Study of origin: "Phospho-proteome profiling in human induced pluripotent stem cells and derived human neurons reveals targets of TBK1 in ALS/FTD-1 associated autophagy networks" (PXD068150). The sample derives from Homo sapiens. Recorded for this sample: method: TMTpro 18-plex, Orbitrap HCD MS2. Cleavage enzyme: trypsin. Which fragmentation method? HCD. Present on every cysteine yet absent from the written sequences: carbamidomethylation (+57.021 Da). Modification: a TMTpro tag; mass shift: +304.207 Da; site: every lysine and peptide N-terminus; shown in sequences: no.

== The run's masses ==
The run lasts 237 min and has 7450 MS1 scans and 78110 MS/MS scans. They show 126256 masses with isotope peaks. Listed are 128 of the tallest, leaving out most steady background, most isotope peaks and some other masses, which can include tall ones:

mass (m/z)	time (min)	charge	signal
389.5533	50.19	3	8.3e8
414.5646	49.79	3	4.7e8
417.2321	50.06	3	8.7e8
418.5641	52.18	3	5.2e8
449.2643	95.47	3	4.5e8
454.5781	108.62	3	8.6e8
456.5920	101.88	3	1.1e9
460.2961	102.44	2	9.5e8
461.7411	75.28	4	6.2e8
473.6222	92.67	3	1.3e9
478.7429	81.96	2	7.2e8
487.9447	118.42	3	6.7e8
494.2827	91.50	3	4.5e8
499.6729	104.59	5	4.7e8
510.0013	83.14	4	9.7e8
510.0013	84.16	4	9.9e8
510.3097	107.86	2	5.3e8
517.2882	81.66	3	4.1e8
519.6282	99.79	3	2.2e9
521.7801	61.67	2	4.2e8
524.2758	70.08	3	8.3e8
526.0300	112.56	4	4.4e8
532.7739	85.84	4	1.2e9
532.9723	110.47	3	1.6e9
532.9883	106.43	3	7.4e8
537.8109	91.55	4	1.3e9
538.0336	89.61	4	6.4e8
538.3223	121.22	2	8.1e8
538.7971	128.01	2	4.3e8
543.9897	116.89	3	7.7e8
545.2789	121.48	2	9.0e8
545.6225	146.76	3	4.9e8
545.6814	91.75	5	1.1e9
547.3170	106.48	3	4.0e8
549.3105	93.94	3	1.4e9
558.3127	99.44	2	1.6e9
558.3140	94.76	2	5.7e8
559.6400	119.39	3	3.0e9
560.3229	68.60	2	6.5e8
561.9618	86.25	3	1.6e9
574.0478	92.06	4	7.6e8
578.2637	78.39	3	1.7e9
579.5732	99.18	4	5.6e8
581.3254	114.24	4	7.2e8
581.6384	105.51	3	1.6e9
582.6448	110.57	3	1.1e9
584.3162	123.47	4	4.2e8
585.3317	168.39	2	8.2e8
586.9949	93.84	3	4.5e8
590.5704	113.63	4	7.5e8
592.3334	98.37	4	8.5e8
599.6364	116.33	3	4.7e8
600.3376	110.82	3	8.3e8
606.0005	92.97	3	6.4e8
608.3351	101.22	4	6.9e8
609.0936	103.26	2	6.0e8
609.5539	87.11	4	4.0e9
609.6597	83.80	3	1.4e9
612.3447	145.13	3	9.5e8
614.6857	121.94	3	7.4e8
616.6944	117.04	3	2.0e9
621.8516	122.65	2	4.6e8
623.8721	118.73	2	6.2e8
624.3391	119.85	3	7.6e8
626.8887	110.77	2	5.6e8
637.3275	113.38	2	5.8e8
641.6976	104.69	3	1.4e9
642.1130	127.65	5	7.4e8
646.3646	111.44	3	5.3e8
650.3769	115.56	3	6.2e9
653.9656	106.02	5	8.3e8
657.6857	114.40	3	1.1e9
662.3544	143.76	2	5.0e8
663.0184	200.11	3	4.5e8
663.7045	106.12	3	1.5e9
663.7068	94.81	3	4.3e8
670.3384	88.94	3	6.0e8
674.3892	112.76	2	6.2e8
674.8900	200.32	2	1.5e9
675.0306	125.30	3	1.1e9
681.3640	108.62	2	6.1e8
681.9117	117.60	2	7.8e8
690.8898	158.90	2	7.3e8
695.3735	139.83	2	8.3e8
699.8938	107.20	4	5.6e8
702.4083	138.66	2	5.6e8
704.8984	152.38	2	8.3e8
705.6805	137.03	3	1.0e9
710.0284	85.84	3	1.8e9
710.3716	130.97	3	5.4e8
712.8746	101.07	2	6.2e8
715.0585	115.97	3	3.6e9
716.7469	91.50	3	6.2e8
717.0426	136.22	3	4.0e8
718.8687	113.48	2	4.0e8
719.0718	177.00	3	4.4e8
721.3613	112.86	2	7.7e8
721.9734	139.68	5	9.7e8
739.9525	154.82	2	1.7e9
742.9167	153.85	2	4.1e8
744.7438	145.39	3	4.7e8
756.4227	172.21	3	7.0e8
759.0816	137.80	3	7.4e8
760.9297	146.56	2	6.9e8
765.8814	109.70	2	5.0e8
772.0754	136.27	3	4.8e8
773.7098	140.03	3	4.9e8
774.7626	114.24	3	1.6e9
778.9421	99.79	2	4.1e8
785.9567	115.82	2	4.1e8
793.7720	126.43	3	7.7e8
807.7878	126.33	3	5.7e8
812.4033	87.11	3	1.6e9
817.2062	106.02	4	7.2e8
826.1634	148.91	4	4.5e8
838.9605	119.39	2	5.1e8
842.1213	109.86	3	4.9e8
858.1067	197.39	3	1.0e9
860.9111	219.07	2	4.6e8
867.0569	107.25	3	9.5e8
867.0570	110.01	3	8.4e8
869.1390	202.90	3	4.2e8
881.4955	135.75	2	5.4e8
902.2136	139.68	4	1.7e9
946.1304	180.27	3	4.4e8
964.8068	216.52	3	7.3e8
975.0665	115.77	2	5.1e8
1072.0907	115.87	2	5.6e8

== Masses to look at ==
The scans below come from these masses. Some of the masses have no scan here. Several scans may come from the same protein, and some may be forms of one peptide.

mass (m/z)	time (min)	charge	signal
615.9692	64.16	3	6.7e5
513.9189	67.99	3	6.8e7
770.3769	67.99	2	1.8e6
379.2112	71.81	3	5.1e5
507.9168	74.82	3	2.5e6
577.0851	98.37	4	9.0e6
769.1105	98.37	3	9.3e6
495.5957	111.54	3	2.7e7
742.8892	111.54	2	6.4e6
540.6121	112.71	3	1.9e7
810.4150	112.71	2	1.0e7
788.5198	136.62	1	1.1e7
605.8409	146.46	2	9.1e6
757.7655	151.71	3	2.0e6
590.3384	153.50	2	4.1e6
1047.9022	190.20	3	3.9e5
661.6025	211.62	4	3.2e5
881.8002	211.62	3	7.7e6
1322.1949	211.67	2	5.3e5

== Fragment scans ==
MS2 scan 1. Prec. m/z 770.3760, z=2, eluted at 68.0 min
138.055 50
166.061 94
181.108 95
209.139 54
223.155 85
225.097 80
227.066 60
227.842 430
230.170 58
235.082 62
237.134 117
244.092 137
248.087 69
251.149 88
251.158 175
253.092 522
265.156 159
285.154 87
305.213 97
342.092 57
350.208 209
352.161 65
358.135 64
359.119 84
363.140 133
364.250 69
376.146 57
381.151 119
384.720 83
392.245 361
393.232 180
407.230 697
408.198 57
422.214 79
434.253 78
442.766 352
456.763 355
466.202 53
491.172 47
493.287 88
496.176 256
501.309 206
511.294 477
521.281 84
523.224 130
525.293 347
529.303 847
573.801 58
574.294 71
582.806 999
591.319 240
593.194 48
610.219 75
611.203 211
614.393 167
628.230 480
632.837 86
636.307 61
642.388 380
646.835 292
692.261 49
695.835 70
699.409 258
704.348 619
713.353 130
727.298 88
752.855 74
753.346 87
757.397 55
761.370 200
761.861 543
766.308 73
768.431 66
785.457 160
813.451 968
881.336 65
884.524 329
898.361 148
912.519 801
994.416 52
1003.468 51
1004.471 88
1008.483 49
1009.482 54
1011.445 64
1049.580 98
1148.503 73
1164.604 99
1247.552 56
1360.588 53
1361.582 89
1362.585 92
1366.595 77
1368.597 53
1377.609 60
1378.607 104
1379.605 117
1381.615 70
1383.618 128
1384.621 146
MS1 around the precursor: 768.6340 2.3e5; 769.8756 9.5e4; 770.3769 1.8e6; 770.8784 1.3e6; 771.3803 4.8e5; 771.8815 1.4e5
Peptide matches:
1) SHLGNVHDQDN | confident
Annotation:
mz,ion
582.806,b8²⁺
813.451,b5
529.303,b2
912.519,b6
407.230,b5²⁺
704.348,b10²⁺
761.861,prec-NH3²⁺
253.092,int. HD
628.230,y5
511.294,b2-H2O
642.388,b3
392.245,b1
456.763,b6²⁺
525.293,b7²⁺
884.524,a6
646.835,b9²⁺
699.409,b4
496.176,int. HDQD
611.203,y5-NH3
501.309,a2
761.370,prec-H2O²⁺
614.393,a3
785.457,a5
898.361,y8
244.092,int. DQ
381.151,int. HDQ
237.134,int. VH
1164.604,b8
1049.580,b7
305.213,tag ion
727.298,y6
251.149,int. HL
285.154,int. LGN
223.155,int. HL-CO
359.119,y3-NH3
225.097,int. HD-CO
422.214,int. HLGN
610.219,y5-H2O
1148.503,y10
574.294,b8-NH3²⁺
695.835,b10-NH3²⁺
248.087,y2
364.250,a1
352.161,int. VHD
881.336,y8-NH3
358.135,y3-H2O
1011.445,y9
573.801,b8-H2O²⁺
408.198,int. GNVH
376.146,y3
209.139,int. VH-CO
466.202,int. NVHD
994.416,y9-NH3
491.172,y4

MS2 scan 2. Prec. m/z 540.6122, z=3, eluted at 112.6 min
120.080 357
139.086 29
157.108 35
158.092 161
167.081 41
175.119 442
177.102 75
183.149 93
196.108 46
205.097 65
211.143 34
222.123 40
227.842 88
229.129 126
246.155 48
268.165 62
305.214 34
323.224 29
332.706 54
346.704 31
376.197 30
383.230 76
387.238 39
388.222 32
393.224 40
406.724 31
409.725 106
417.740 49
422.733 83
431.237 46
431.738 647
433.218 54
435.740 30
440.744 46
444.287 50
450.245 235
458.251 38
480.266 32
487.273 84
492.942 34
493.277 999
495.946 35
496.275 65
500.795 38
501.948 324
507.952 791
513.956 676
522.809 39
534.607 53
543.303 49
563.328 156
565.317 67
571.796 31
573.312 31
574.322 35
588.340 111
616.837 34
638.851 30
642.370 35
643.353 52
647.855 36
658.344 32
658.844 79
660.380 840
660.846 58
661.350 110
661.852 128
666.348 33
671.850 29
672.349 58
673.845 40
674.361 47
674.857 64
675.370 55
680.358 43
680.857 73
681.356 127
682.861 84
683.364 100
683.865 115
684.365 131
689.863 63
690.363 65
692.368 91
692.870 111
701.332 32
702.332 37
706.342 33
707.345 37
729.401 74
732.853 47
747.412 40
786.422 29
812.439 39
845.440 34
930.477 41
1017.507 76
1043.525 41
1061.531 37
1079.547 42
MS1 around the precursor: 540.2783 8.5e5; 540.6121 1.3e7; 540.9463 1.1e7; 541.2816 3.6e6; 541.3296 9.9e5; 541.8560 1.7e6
Peptide matches:
1) RSGST(+79.97)SPLGFAR | tentative
2) RSGSTS(+79.97)PLGFAR | doubtful
The site of the modification is ambiguous.
Annotation, taking the likeliest candidate:
mz,ion
660.380,y6
507.952,prec-H3PO4³⁺
431.738,b6-H3PO4²⁺
175.119,y1
120.080,imm. F
450.245,y4
158.092,y1-NH3
563.328,y5
229.129,y2-NH3
588.340,b3-NH3
183.149,int. PL-CO
177.102,int. GF-CO
729.401,y7-H2O
565.317,b9-H3PO4²⁺
205.097,int. GF
268.165,int. PLG
675.370,b4-NH3
433.218,y4-NH3
534.607,prec-H2O³⁺
643.353,y6-NH3
246.155,y2
393.224,y3
747.412,y7
1061.531,y11-H3PO4
157.108,y1-H2O
211.143,int. PL
305.214,tag ion
480.266,b7-H3PO4²⁺
388.222,b5-H3PO4²⁺
346.704,b4²⁺
638.851,b10-H3PO4²⁺
376.197,y3-NH3

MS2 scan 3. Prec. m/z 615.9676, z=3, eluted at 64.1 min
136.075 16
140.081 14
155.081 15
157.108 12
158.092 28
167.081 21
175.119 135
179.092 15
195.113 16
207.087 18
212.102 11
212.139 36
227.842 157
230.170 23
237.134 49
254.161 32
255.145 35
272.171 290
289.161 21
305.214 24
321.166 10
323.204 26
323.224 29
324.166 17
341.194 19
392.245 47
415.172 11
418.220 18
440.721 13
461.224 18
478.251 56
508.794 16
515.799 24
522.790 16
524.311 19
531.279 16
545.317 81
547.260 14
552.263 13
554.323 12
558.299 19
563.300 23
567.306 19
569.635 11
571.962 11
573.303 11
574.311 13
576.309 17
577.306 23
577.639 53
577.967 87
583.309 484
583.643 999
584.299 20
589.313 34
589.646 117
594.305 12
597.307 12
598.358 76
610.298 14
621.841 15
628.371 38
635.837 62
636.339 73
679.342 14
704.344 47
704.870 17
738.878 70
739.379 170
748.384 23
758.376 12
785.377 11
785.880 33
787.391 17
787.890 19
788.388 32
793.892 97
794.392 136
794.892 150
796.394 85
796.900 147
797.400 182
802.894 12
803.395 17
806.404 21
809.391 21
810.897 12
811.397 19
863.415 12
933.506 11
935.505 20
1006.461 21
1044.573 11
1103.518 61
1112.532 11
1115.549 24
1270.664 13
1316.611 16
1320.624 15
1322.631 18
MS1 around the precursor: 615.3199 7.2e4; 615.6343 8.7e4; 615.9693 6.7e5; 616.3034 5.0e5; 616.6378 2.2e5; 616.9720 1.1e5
Peptide matches:
1) SPRPGSSAPEHS(+79.97)PR | fairly confident
Annotation:
mz,ion
583.643,prec-H3PO4³⁺+i
583.309,prec-H3PO4³⁺
272.171,y2
175.119,y1
636.339,b10²⁺+i
738.878,b12-H3PO4²⁺
635.837,b10²⁺
1103.518,y11-H3PO4
478.251,y4-H3PO4
392.245,b1
704.344,y6-H3PO4
628.371,b3-NH3
255.145,y2-NH3
254.161,y2-H2O
158.092,y1-NH3
323.204,b3²⁺
305.214,tag ion
1006.461,y10-H3PO4
341.194,y3-H3PO4
522.790,b8²⁺
610.298,prec-NH3³⁺
552.263,y11-H3PO4²⁺
1270.664,b10
157.108,y1-H2O
1044.573,b8

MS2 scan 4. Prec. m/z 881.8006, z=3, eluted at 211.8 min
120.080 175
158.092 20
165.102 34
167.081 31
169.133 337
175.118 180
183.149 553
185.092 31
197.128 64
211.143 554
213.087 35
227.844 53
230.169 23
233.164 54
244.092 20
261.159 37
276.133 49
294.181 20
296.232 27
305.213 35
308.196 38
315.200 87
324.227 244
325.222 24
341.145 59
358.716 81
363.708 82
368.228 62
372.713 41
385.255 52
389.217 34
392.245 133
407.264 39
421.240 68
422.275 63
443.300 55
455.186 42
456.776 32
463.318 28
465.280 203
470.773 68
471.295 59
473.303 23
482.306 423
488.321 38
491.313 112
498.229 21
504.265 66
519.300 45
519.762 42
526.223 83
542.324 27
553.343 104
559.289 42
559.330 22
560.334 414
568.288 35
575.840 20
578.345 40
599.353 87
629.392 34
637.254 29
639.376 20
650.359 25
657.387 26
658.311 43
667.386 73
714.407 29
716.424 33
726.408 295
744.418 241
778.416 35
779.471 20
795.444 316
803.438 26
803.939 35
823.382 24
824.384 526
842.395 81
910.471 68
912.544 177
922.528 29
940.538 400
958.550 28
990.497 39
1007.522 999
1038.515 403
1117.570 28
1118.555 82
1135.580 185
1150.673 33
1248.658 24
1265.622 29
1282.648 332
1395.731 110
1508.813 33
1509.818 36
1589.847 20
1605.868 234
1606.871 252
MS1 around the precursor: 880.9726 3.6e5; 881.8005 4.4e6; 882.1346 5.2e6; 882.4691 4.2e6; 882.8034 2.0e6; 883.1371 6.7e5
Peptide matches:
1) SVS(+79.97)PSPVPLLFQPDQNAPPIR | confident
Annotation:
mz,ion
1007.522,y9
211.143,int. PL
183.149,int. PL-CO
824.384,b5-H2O
482.306,y4
560.334,b3-H3PO4
1038.515,b7
940.538,b7-H3PO4
169.133,int. PV-CO
1282.648,y11
795.444,y7
1606.871,y14+i
324.227,int. PLL
744.418,b5-H3PO4
1605.868,y14
465.280,y4-NH3
175.118,y1
120.080,imm. F
392.245,b1
491.313,b2
1395.731,y12
553.343,y5
599.353,int. PLLFQ
526.223,int. PDQNA
1118.555,y10-NH3
842.395,b5
667.386,y6
910.471,y8
504.265,y9²⁺
197.128,int. PV
368.228,y3-NH3
341.145,int. QPD
471.295,int. PLLF
233.164,int. LF-CO
385.255,y3
276.133,int. FQ
658.311,b3
559.289,y10-H2O²⁺
455.186,int. PDQN
990.497,y9-NH3
407.264,int. PVPL
308.196,int. PPI
261.159,int. LF
1509.818,b11+i
778.416,y7-NH3
305.213,tag ion
803.939,y14²⁺+i
213.087,int. PD
389.217,int. LFQ
1150.673,b9-H3PO4
1508.813,b11
185.092,int. PS
167.081,int. PS-H2O
1265.622,y11-NH3
463.318,a2
803.438,y14²⁺
657.387,b4-H3PO4
650.359,y6-NH3
1248.658,b9
473.303,b2-H2O
158.092,y1-NH3
244.092,int. DQ
294.181,int. PVP

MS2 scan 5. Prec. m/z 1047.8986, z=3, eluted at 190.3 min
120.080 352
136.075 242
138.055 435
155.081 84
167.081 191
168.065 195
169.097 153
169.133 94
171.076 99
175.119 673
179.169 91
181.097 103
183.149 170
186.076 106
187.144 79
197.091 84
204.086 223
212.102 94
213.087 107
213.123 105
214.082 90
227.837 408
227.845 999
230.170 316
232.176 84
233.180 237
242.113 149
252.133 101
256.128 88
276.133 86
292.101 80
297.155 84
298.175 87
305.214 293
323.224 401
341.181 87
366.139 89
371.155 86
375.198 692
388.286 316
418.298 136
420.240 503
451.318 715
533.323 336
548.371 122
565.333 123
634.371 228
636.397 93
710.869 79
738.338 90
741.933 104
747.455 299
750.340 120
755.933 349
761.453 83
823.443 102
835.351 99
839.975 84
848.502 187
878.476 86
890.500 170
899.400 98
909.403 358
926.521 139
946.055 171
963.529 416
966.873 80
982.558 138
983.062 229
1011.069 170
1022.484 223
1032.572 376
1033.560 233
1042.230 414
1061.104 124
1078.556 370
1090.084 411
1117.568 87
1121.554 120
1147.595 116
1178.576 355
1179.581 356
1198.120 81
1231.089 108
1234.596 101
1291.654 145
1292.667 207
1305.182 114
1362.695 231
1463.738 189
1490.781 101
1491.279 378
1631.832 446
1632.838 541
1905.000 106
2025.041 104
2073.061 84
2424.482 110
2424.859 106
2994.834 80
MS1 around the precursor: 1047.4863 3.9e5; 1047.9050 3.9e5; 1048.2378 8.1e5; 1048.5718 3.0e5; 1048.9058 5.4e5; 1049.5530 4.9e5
Peptide matches:
1) DITLTN(+0.98)DKPATAIGVIGNFTDAER | confident
Annotation:
mz,ion
375.198,y3
175.119,y1
1632.838,y16+i
420.240,b1
1631.832,y16
963.529,b6
1042.230,prec-NH3³⁺
1090.084,y18²⁺
1032.572,y17²⁺
1078.556,b7
909.403,y8
1179.581,y11+i
1178.576,y11
120.080,imm. F
755.933,b8²⁺
533.323,b2
747.455,b4
305.214,tag ion
1362.695,y13
983.062,b13²⁺+i
634.371,b3
1022.484,y9
1292.667,y12+i
1463.738,y14
848.502,b5
1011.069,b14²⁺
890.500,b11²⁺
169.097,int. PA
1291.654,y12
982.558,b13²⁺
1121.554,y10
1147.595,y19²⁺
1305.182,y22²⁺
835.351,y7-NH3
738.338,y6
341.181,int. PATA
839.975,b10²⁺
1198.120,y20²⁺

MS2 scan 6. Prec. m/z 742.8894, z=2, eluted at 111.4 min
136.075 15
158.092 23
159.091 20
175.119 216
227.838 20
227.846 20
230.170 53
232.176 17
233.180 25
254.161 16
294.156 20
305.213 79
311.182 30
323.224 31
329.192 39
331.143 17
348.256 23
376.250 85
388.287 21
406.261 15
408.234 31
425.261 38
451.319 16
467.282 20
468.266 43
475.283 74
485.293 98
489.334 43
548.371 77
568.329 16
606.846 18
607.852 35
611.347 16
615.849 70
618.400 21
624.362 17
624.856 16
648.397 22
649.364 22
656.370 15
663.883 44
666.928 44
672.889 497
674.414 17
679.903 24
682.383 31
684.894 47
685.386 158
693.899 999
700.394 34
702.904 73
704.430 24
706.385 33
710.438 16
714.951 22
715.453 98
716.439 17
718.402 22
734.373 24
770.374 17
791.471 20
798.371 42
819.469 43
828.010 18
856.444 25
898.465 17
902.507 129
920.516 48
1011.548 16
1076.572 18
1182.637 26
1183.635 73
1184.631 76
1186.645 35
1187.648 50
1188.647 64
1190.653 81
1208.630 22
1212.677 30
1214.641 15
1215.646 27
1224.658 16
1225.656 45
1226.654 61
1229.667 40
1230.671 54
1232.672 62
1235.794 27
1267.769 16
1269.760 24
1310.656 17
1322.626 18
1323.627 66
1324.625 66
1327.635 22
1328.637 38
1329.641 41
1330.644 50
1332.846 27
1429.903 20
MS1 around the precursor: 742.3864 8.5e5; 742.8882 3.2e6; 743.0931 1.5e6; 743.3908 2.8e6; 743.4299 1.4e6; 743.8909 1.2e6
Peptide matches:
1) AICGLT(+79.97)PGRR | confident
Annotation:
mz,ion
693.899,prec-H3PO4²⁺
175.119,y1
902.507,b6-H3PO4
485.293,y4
376.250,b1
305.213,tag ion
819.469,b5
468.266,y4-NH3
489.334,b2
706.385,b4
1212.677,b9-H3PO4
311.182,int. PGR
734.373,prec-NH3²⁺
348.256,a1
158.092,y1-NH3
649.364,b3
467.282,y4-H2O
791.471,a5
606.846,b9-H3PO4²⁺
1310.656,b9
898.465,y8-H3PO4
331.143,int. ICG
568.329,y5-H3PO4
1011.548,y9-H3PO4

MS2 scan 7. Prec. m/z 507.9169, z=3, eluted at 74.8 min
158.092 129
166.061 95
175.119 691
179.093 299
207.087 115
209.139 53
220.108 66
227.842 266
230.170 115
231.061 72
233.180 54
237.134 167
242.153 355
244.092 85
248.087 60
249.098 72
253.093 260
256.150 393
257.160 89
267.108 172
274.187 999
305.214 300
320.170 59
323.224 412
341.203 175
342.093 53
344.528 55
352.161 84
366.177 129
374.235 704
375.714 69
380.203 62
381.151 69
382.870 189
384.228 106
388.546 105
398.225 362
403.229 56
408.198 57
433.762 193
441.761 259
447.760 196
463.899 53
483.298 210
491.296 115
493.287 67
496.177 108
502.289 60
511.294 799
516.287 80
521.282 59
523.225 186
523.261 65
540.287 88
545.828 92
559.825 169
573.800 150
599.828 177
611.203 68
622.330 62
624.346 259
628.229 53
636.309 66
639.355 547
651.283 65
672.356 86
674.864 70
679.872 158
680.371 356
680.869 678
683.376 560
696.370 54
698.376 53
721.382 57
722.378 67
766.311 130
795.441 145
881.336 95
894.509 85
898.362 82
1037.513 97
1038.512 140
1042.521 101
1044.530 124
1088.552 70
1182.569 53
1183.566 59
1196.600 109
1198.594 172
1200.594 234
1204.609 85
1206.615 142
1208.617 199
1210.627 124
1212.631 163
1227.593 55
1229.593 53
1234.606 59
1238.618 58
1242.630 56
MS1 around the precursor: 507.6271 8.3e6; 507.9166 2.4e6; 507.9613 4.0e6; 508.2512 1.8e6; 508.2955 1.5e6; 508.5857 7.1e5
Relative to scan 1, the neutral mass is about 18.01 Da lighter. The peaks in common include that scan's y2, y5 and y8. Moved by the same mass, divided by the ion's charge: scan 1's b1 to 374.235, b2 to 511.294, b5 to 795.441, b5²⁺ to 398.225, b6 to 894.509.
Peptide matches:
1) S(-18.01)HLGNVHDQDN | fairly confident
Annotation:
mz,ion
511.294,b2
374.235,b1
256.150,b2²⁺
398.225,b5²⁺
305.214,tag ion
483.298,a2
447.760,b6²⁺
341.203,b4²⁺
573.800,b8²⁺
795.441,b5
496.177,int. HDQD
881.336,y8-NH3
894.509,b6
352.161,int. VHD
898.362,y8
516.287,b7²⁺
231.061,y2-NH3
381.151,int. HDQ
611.203,y5-NH3
493.287,b2-H2O
248.087,y2
408.198,int. GNVH
628.229,y5

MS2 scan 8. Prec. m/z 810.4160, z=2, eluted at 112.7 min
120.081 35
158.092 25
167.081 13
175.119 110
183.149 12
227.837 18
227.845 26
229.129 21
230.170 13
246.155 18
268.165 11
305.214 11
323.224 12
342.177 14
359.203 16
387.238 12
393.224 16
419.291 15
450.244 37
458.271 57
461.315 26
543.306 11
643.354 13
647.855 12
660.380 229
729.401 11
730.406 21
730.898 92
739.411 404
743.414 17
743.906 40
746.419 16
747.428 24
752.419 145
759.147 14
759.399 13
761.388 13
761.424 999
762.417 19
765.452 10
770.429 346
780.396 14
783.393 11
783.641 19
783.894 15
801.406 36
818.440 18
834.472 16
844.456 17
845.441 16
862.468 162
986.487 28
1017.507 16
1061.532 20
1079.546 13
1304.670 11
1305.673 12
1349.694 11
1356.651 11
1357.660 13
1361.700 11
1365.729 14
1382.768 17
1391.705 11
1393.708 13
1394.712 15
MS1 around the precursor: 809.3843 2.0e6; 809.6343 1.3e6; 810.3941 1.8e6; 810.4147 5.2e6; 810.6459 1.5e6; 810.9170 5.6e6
Peptide matches:
1) RSGSTS(+79.97)PLGFAR | fairly confident
Annotation:
mz,ion
761.424,prec-H3PO4²⁺
660.380,y6
862.468,b6-H3PO4
175.119,y1
450.244,y4
801.406,prec-H2O²⁺
120.081,imm. F
461.315,b1
158.092,y1-NH3
229.129,y2-NH3
1061.532,y11-H3PO4
246.155,y2
393.224,y3
1357.660,b10-H2O+i
643.354,y6-NH3
1356.651,b10-H2O
305.214,tag ion
729.401,y7-H3PO4
268.165,int. PLG

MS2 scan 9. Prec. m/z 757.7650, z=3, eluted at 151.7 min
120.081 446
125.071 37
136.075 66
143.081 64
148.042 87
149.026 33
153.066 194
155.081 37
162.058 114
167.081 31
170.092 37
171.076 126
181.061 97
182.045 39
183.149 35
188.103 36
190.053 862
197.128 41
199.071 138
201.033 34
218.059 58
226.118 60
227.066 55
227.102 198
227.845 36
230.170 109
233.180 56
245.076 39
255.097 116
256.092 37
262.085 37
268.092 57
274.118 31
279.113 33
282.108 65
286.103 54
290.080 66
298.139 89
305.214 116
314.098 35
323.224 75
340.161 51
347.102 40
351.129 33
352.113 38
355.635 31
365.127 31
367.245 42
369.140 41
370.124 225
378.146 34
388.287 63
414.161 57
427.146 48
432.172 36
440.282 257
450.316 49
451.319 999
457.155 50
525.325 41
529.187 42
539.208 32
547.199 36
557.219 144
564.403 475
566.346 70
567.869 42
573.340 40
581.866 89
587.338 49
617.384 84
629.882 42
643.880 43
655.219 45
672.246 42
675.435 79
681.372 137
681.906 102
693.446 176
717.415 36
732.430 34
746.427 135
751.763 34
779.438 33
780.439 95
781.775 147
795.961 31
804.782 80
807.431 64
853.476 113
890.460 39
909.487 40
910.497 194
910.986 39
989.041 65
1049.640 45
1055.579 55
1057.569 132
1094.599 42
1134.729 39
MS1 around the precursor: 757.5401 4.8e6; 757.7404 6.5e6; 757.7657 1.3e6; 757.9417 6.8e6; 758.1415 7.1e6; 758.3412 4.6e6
Peptide matches:
1) RVLYVGGLAEEVDDK | confident
Annotation:
mz,ion
451.319,y1
681.372,y3
746.427,b11²⁺
305.214,tag ion
853.476,b13²⁺
681.906,b10²⁺
780.439,y4
581.866,b8²⁺
617.384,b9²⁺
566.346,y2
136.075,imm. Y
1049.640,b7
525.325,b7²⁺
909.487,y5
910.986,b14²⁺
751.763,prec-H2O³⁺
795.961,b12²⁺

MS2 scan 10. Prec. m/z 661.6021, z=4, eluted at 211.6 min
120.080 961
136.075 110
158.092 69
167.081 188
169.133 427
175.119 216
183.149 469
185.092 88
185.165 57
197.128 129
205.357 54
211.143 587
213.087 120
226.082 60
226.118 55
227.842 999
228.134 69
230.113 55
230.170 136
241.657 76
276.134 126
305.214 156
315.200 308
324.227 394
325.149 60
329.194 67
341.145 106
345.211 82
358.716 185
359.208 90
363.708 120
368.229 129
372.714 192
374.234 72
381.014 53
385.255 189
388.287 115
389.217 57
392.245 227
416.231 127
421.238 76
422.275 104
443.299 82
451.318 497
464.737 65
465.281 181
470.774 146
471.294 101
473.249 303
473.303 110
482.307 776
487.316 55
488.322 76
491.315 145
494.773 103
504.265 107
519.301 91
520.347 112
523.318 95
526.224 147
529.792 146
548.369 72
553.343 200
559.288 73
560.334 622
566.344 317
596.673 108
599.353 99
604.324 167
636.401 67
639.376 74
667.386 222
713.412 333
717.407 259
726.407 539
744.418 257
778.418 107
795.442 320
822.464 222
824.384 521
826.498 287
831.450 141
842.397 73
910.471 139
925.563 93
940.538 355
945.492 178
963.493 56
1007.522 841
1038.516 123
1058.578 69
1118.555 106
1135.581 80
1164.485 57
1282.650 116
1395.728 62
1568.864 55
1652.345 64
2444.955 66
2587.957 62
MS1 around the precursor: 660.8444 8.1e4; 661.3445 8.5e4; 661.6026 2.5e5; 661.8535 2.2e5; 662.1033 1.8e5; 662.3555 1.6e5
Same neutral mass as scan 4, at another charge and at about the same time. Shared peaks include that scan's y5, y6, y7, y8, y9, y9²⁺, y11 and y12.
Peptide matches:
1) SVS(+79.97)PSPVPLLFQPDQNAPPIR | confident
Annotation:
mz,ion
120.080,imm. F
1007.522,y9
482.307,y4
560.334,b3-H3PO4
824.384,b5-H2O
324.227,int. PLL
940.538,b7-H3PO4
795.442,y7
744.418,b5-H3PO4
392.245,b1
667.386,y6
175.119,y1
553.343,y5
385.255,y3
465.281,y4-NH3
305.214,tag ion
526.224,int. PDQNA
491.315,b2
910.471,y8
368.229,y3-NH3
1038.516,b7
1282.650,y11
520.347,int. PVPLL
473.303,b2-H2O
778.418,y7-NH3
504.265,y9²⁺
1118.555,y10-NH3
341.145,int. QPD
471.294,int. PLLF
599.353,int. PLLFQ
241.657,y4²⁺
842.397,b5
559.288,y10-H2O²⁺
158.092,y1-NH3
1395.728,y12
389.217,int. LFQ

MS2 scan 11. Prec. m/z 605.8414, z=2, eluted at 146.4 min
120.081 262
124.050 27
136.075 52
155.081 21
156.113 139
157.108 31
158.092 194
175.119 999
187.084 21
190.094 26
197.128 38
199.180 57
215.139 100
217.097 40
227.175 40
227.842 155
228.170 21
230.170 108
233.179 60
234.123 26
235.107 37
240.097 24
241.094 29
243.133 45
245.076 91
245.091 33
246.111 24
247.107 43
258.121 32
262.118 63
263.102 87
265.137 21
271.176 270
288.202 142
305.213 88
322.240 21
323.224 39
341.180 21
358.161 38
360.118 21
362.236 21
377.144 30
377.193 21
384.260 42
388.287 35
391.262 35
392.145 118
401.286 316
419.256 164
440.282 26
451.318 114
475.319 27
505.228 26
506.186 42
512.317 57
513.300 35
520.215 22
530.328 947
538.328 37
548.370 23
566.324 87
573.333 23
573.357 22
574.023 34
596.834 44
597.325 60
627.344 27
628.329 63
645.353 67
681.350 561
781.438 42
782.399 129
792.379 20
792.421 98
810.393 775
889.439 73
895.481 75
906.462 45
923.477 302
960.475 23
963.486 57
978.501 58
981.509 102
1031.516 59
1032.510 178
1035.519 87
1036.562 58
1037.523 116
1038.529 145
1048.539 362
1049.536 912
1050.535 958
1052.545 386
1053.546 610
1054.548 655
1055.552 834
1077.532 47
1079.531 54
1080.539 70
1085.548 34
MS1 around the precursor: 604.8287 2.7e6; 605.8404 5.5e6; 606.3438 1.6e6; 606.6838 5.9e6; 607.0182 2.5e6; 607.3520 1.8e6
Peptide matches:
1) NFDEILR | confident
Annotation:
mz,ion
175.119,y1
530.328,y4
810.393,b4
681.350,b3
401.286,y3
923.477,b5
271.176,y2-NH3
120.081,imm. F
158.092,y1-NH3
419.256,b1
288.202,y2
782.399,a4
392.145,int. FDE
215.139,int. EI-CO
792.421,y6
245.076,int. DE
305.213,tag ion
263.102,int. FD
566.324,b2
895.481,a5
645.353,y5
628.329,y5-NH3
597.325,prec-NH3²⁺
1036.562,b6
199.180,int. IL-CO
512.317,y4-H2O
243.133,int. EI
596.834,prec-H2O²⁺
384.260,y3-NH3
227.175,int. IL
358.161,int. DEI
538.328,a2
235.107,int. FD-CO
391.262,a1
513.300,y4-NH3
157.108,y1-H2O
627.344,y5-H2O
505.228,int. FDEI
792.379,b4-H2O

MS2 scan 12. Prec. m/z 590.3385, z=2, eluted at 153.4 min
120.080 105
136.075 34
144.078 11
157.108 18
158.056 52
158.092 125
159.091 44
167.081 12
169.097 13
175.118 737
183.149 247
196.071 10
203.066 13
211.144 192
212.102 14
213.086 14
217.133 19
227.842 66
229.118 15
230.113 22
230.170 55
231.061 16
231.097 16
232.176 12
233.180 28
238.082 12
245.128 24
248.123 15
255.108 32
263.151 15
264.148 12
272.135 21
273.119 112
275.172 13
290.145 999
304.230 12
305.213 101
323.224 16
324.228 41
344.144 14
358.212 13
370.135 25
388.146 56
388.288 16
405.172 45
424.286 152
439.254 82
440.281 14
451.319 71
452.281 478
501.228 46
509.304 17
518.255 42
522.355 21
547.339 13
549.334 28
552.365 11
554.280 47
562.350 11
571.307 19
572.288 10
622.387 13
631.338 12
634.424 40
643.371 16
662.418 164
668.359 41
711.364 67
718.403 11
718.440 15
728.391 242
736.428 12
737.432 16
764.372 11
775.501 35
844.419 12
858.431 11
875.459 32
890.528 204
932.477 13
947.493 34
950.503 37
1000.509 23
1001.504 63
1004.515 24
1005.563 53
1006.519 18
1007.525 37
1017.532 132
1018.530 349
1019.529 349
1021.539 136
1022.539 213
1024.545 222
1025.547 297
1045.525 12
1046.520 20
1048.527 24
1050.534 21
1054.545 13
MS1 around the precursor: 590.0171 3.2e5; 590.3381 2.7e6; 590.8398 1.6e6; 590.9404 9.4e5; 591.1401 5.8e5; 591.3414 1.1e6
Peptide matches:
1) FPIIDDR | confident
Annotation:
mz,ion
290.145,y2
175.118,y1
452.281,b1
183.149,int. PI-CO
728.391,y6
890.528,b5
211.144,int. PI
662.418,b3
424.286,a1
158.092,y1-NH3
273.119,y2-NH3
120.080,imm. F
305.213,tag ion
439.254,int. PIID
711.364,y6-NH3
388.146,y3-NH3
1005.563,b6
554.280,int. PIIDD
501.228,y4-NH3
405.172,y3
518.255,y4
324.228,int. PII
634.424,a3
775.501,b4
549.334,b2
272.135,y2-H2O
157.108,y1-H2O
231.061,int. DD
229.118,int. ID
344.144,int. IDD
203.066,int. DD-CO
631.338,y5

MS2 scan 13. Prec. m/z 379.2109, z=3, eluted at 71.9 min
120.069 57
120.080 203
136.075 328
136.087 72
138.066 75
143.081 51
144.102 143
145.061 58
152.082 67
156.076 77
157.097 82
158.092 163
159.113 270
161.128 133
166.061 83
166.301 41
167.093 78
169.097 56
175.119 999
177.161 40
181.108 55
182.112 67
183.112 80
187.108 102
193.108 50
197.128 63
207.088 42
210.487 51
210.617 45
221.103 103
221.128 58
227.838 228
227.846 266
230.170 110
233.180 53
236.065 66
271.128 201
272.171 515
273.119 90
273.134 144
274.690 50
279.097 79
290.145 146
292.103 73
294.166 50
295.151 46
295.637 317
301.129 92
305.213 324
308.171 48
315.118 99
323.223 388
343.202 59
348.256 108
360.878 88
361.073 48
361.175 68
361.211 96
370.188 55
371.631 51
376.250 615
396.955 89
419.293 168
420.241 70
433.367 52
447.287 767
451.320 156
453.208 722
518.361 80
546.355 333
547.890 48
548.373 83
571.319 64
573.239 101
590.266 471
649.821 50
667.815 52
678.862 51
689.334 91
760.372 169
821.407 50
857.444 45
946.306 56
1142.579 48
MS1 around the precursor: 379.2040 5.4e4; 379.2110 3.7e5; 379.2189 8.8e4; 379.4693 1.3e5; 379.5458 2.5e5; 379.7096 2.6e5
Peptide matches:
1) AAVHYDR | confident
Annotation:
mz,ion
175.119,y1
447.287,b2
453.208,y3
376.250,b1
590.266,y4
546.355,b3
136.075,imm. Y
305.213,tag ion
295.637,y4²⁺
760.372,y6
419.293,a2
158.092,y1-NH3
290.145,y2
273.134,int. HY-CO
348.256,a1
573.239,y4-NH3
301.129,int. HY
689.334,y5
273.119,y2-NH3
518.361,a3
279.097,int. YD
308.171,int. AVH

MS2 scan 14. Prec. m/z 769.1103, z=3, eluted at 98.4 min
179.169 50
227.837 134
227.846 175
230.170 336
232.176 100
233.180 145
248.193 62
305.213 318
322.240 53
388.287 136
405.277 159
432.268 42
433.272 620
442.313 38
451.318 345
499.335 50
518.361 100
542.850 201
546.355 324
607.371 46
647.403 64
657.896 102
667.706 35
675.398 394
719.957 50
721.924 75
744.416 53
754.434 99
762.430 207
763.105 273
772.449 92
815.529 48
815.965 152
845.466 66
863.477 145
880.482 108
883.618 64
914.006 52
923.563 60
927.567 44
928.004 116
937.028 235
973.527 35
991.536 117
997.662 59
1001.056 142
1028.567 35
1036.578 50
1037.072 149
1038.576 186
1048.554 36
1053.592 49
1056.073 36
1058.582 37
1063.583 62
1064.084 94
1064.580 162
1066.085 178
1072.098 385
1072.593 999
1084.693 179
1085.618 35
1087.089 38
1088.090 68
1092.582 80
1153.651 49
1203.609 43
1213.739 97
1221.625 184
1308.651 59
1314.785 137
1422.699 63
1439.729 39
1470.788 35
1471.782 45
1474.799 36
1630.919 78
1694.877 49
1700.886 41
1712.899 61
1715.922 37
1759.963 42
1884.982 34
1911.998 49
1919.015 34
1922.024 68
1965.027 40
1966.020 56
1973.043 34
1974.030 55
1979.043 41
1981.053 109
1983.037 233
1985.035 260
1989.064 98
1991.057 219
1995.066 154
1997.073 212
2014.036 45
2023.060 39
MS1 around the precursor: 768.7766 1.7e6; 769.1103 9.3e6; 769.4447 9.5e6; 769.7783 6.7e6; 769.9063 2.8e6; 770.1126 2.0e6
Peptide matches:
1) QLESTQTESNKK | confident
Annotation:
mz,ion
433.272,b1
675.398,b3
451.318,y1
546.355,b2
305.213,tag ion
763.105,prec-H2O³⁺
937.028,y11²⁺
762.430,b4
542.850,y4²⁺
1221.625,b8
1084.693,y4
1064.580,a7
405.277,a1
815.965,y9²⁺
863.477,b5
1314.785,y6
991.536,b6
928.004,b11²⁺
880.482,y10²⁺
657.896,y6²⁺
518.361,a2
1213.739,y5
772.449,y8²⁺
1092.582,b7
1630.919,y9
721.924,y7²⁺
845.466,b5-H2O
883.618,y2
647.403,a3
1422.699,b10
997.662,y3
1308.651,b9
744.416,b4-H2O
499.335,y3²⁺
607.371,y5²⁺
1203.609,b8-H2O
1759.963,y10
442.313,y2²⁺
973.527,b6-H2O

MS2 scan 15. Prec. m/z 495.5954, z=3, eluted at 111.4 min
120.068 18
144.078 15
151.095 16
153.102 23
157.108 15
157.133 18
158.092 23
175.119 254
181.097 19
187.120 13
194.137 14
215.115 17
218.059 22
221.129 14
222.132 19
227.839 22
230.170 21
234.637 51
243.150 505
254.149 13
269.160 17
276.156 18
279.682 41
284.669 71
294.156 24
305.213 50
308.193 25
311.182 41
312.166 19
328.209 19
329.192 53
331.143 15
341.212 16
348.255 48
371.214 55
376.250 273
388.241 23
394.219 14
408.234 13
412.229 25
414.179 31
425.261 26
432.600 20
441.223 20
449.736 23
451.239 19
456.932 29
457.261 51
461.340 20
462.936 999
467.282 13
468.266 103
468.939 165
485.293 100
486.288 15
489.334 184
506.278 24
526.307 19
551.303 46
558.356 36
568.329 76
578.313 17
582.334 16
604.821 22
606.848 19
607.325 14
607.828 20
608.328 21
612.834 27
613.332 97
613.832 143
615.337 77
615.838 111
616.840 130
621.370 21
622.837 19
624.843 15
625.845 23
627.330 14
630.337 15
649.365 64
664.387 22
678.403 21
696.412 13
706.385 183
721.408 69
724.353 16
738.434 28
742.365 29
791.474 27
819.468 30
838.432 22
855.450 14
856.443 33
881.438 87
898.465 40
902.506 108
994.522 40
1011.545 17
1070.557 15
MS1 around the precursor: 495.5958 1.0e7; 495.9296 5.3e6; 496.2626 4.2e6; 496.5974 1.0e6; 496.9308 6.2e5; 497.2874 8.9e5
Same neutral mass as scan 6, in a different charge state and at about the same time. Recurring here: that scan's b1, b2, b3, b4, b5, y1 and y4.
Peptide matches:
1) AICGLT(+79.97)PGRR | confident
Annotation:
mz,ion
462.936,prec-H3PO4³⁺
243.150,y4²⁺
376.250,b1
175.119,y1
489.334,b2
706.385,b4
902.506,b6-H3PO4
468.266,y4-NH3
485.293,y4
568.329,y5-H3PO4
284.669,y5-H3PO4²⁺
649.365,b3
371.214,y3-NH3
234.637,y4-NH3²⁺
305.213,tag ion
348.255,a1
311.182,int. PGR
898.465,y8-H3PO4
819.468,b5
738.434,y7-H3PO4
791.474,a5
506.278,y9-H3PO4²⁺
449.736,y8-H3PO4²⁺
158.092,y1-NH3
388.241,y3
218.059,int. CG
621.370,a3
461.340,a2
606.848,b9-H3PO4²⁺
1011.545,y9-H3PO4
341.212,y6-H3PO4²⁺
157.108,y1-H2O
331.143,int. ICG
467.282,y4-H2O

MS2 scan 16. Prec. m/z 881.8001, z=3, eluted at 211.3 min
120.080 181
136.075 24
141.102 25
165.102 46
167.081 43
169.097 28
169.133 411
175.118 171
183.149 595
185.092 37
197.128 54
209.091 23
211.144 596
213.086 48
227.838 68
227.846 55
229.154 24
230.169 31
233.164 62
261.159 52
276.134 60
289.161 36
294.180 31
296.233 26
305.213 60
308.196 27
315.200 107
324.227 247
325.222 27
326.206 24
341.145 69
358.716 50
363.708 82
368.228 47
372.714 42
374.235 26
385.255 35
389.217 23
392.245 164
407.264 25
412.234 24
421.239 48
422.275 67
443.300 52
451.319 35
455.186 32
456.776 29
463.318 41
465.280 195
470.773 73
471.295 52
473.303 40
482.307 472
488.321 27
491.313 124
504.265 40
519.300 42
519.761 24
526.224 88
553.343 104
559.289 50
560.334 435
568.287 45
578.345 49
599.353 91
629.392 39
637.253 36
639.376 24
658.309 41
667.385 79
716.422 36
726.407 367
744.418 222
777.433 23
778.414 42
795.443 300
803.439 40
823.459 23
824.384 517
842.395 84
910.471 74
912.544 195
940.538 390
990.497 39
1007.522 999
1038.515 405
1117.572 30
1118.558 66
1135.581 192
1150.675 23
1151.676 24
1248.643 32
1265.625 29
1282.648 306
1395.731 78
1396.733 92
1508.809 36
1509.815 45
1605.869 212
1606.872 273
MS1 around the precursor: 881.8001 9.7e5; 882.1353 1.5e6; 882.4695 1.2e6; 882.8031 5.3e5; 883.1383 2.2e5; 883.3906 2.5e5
The same neutral mass as scan 10, at another charge and at about the same time. Recurring here: that scan's y5, y6, y7, y8, y9, y9²⁺, y11 and y12.
Peptide matches:
1) SVS(+79.97)PSPVPLLFQPDQNAPPIR | confident
Annotation:
mz,ion
1007.522,y9
211.144,int. PL
183.149,int. PL-CO
824.384,b5-H2O
482.307,y4
560.334,b3-H3PO4
169.133,int. PV-CO
1038.515,b7
940.538,b7-H3PO4
1282.648,y11
795.443,y7
1606.872,y14+i
324.227,int. PLL
744.418,b5-H3PO4
1605.869,y14
465.280,y4-NH3
120.080,imm. F
175.118,y1
392.245,b1
491.313,b2
553.343,y5
1396.733,y12+i
599.353,int. PLLFQ
526.224,int. PDQNA
842.395,b5
667.385,y6
1395.731,y12
910.471,y8
341.145,int. QPD
1118.558,y10-NH3
233.164,int. LF-CO
276.134,int. FQ
305.213,tag ion
197.128,int. PV
471.295,int. PLLF
261.159,int. LF
559.289,y10-H2O²⁺
213.086,int. PD
368.228,y3-NH3
1509.815,b11+i
167.081,int. PS-H2O
778.414,y7-NH3
658.309,b3
463.318,a2
473.303,b2-H2O
504.265,y9²⁺
803.439,y14²⁺
990.497,y9-NH3
185.092,int. PS
1508.809,b11
385.255,y3
455.186,int. PDQN
1248.643,b9
294.180,int. PVP
1265.625,y11-NH3
169.097,int. AP
308.196,int. PPI
141.102,int. AP-CO
407.264,int. PVPL
1151.676,b9-H3PO4+i
389.217,int. LFQ
1150.675,b9-H3PO4

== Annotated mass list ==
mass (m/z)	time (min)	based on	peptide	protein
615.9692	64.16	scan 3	SPRPGSSAPEHS(+79.97)PR	ULK1
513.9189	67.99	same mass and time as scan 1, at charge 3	SHLGNVHDQDN	PCNP
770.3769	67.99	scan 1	SHLGNVHDQDN	PCNP
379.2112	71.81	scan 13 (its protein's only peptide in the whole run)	AAVHYDR	ALYREF (rests on one peptide)
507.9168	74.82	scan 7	S(-18.01)HLGNVHDQDN	PCNP
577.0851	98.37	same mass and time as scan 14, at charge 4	QLESTQTESNKK	KIF5B
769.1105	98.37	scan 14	QLESTQTESNKK	KIF5B
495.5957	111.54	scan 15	AICGLT(+79.97)PGRR	KIF23 (or a close relative)
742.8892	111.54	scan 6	AICGLT(+79.97)PGRR	KIF23 (or a close relative)
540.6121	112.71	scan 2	RSGST(+79.97)SPLGFAR (site uncertain)	ULK1
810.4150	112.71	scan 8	RSGSTS(+79.97)PLGFAR	ULK1
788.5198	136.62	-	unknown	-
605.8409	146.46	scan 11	NFDEILR	PRDX6
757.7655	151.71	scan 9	RVLYVGGLAEEVDDK	PPIE
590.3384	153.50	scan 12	FPIIDDR	PRDX6
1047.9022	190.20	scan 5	DITLTN(+0.98)DKPATAIGVIGNFTDAER	KIF5B
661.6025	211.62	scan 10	SVS(+79.97)PSPVPLLFQPDQNAPPIR	KIF23 (or a close relative)
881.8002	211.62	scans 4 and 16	SVS(+79.97)PSPVPLLFQPDQNAPPIR	KIF23 (or a close relative)
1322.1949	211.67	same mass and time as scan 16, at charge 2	SVS(+79.97)PSPVPLLFQPDQNAPPIR	KIF23 (or a close relative)

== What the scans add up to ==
- Scans 2, 3 and 8: 2 peptides of Serine/threonine-protein kinase ULK1 (ULK1, O75385). These scans cover residues 464-475 and 533-546 of its 1050 residues.
- Scans 4, 6, 10, 15 and 16: 2 peptides of Isoform 2 of Kinesin-like protein KIF23 (KIF23, Q02241-2). These scans cover residues 445-454 and 682-702 of its 856 residues. Each could also come from a close relative.
- Scans 5 and 14: 2 peptides of Kinesin-1 heavy chain (KIF5B, P33176). These scans cover residues 395-418 and 610-621 of its 963 residues.
- Scans 11 and 12: 2 peptides of Peroxiredoxin-6 (PRDX6, P30041). These scans cover residues 100-106 and 156-162 of its 224 residues.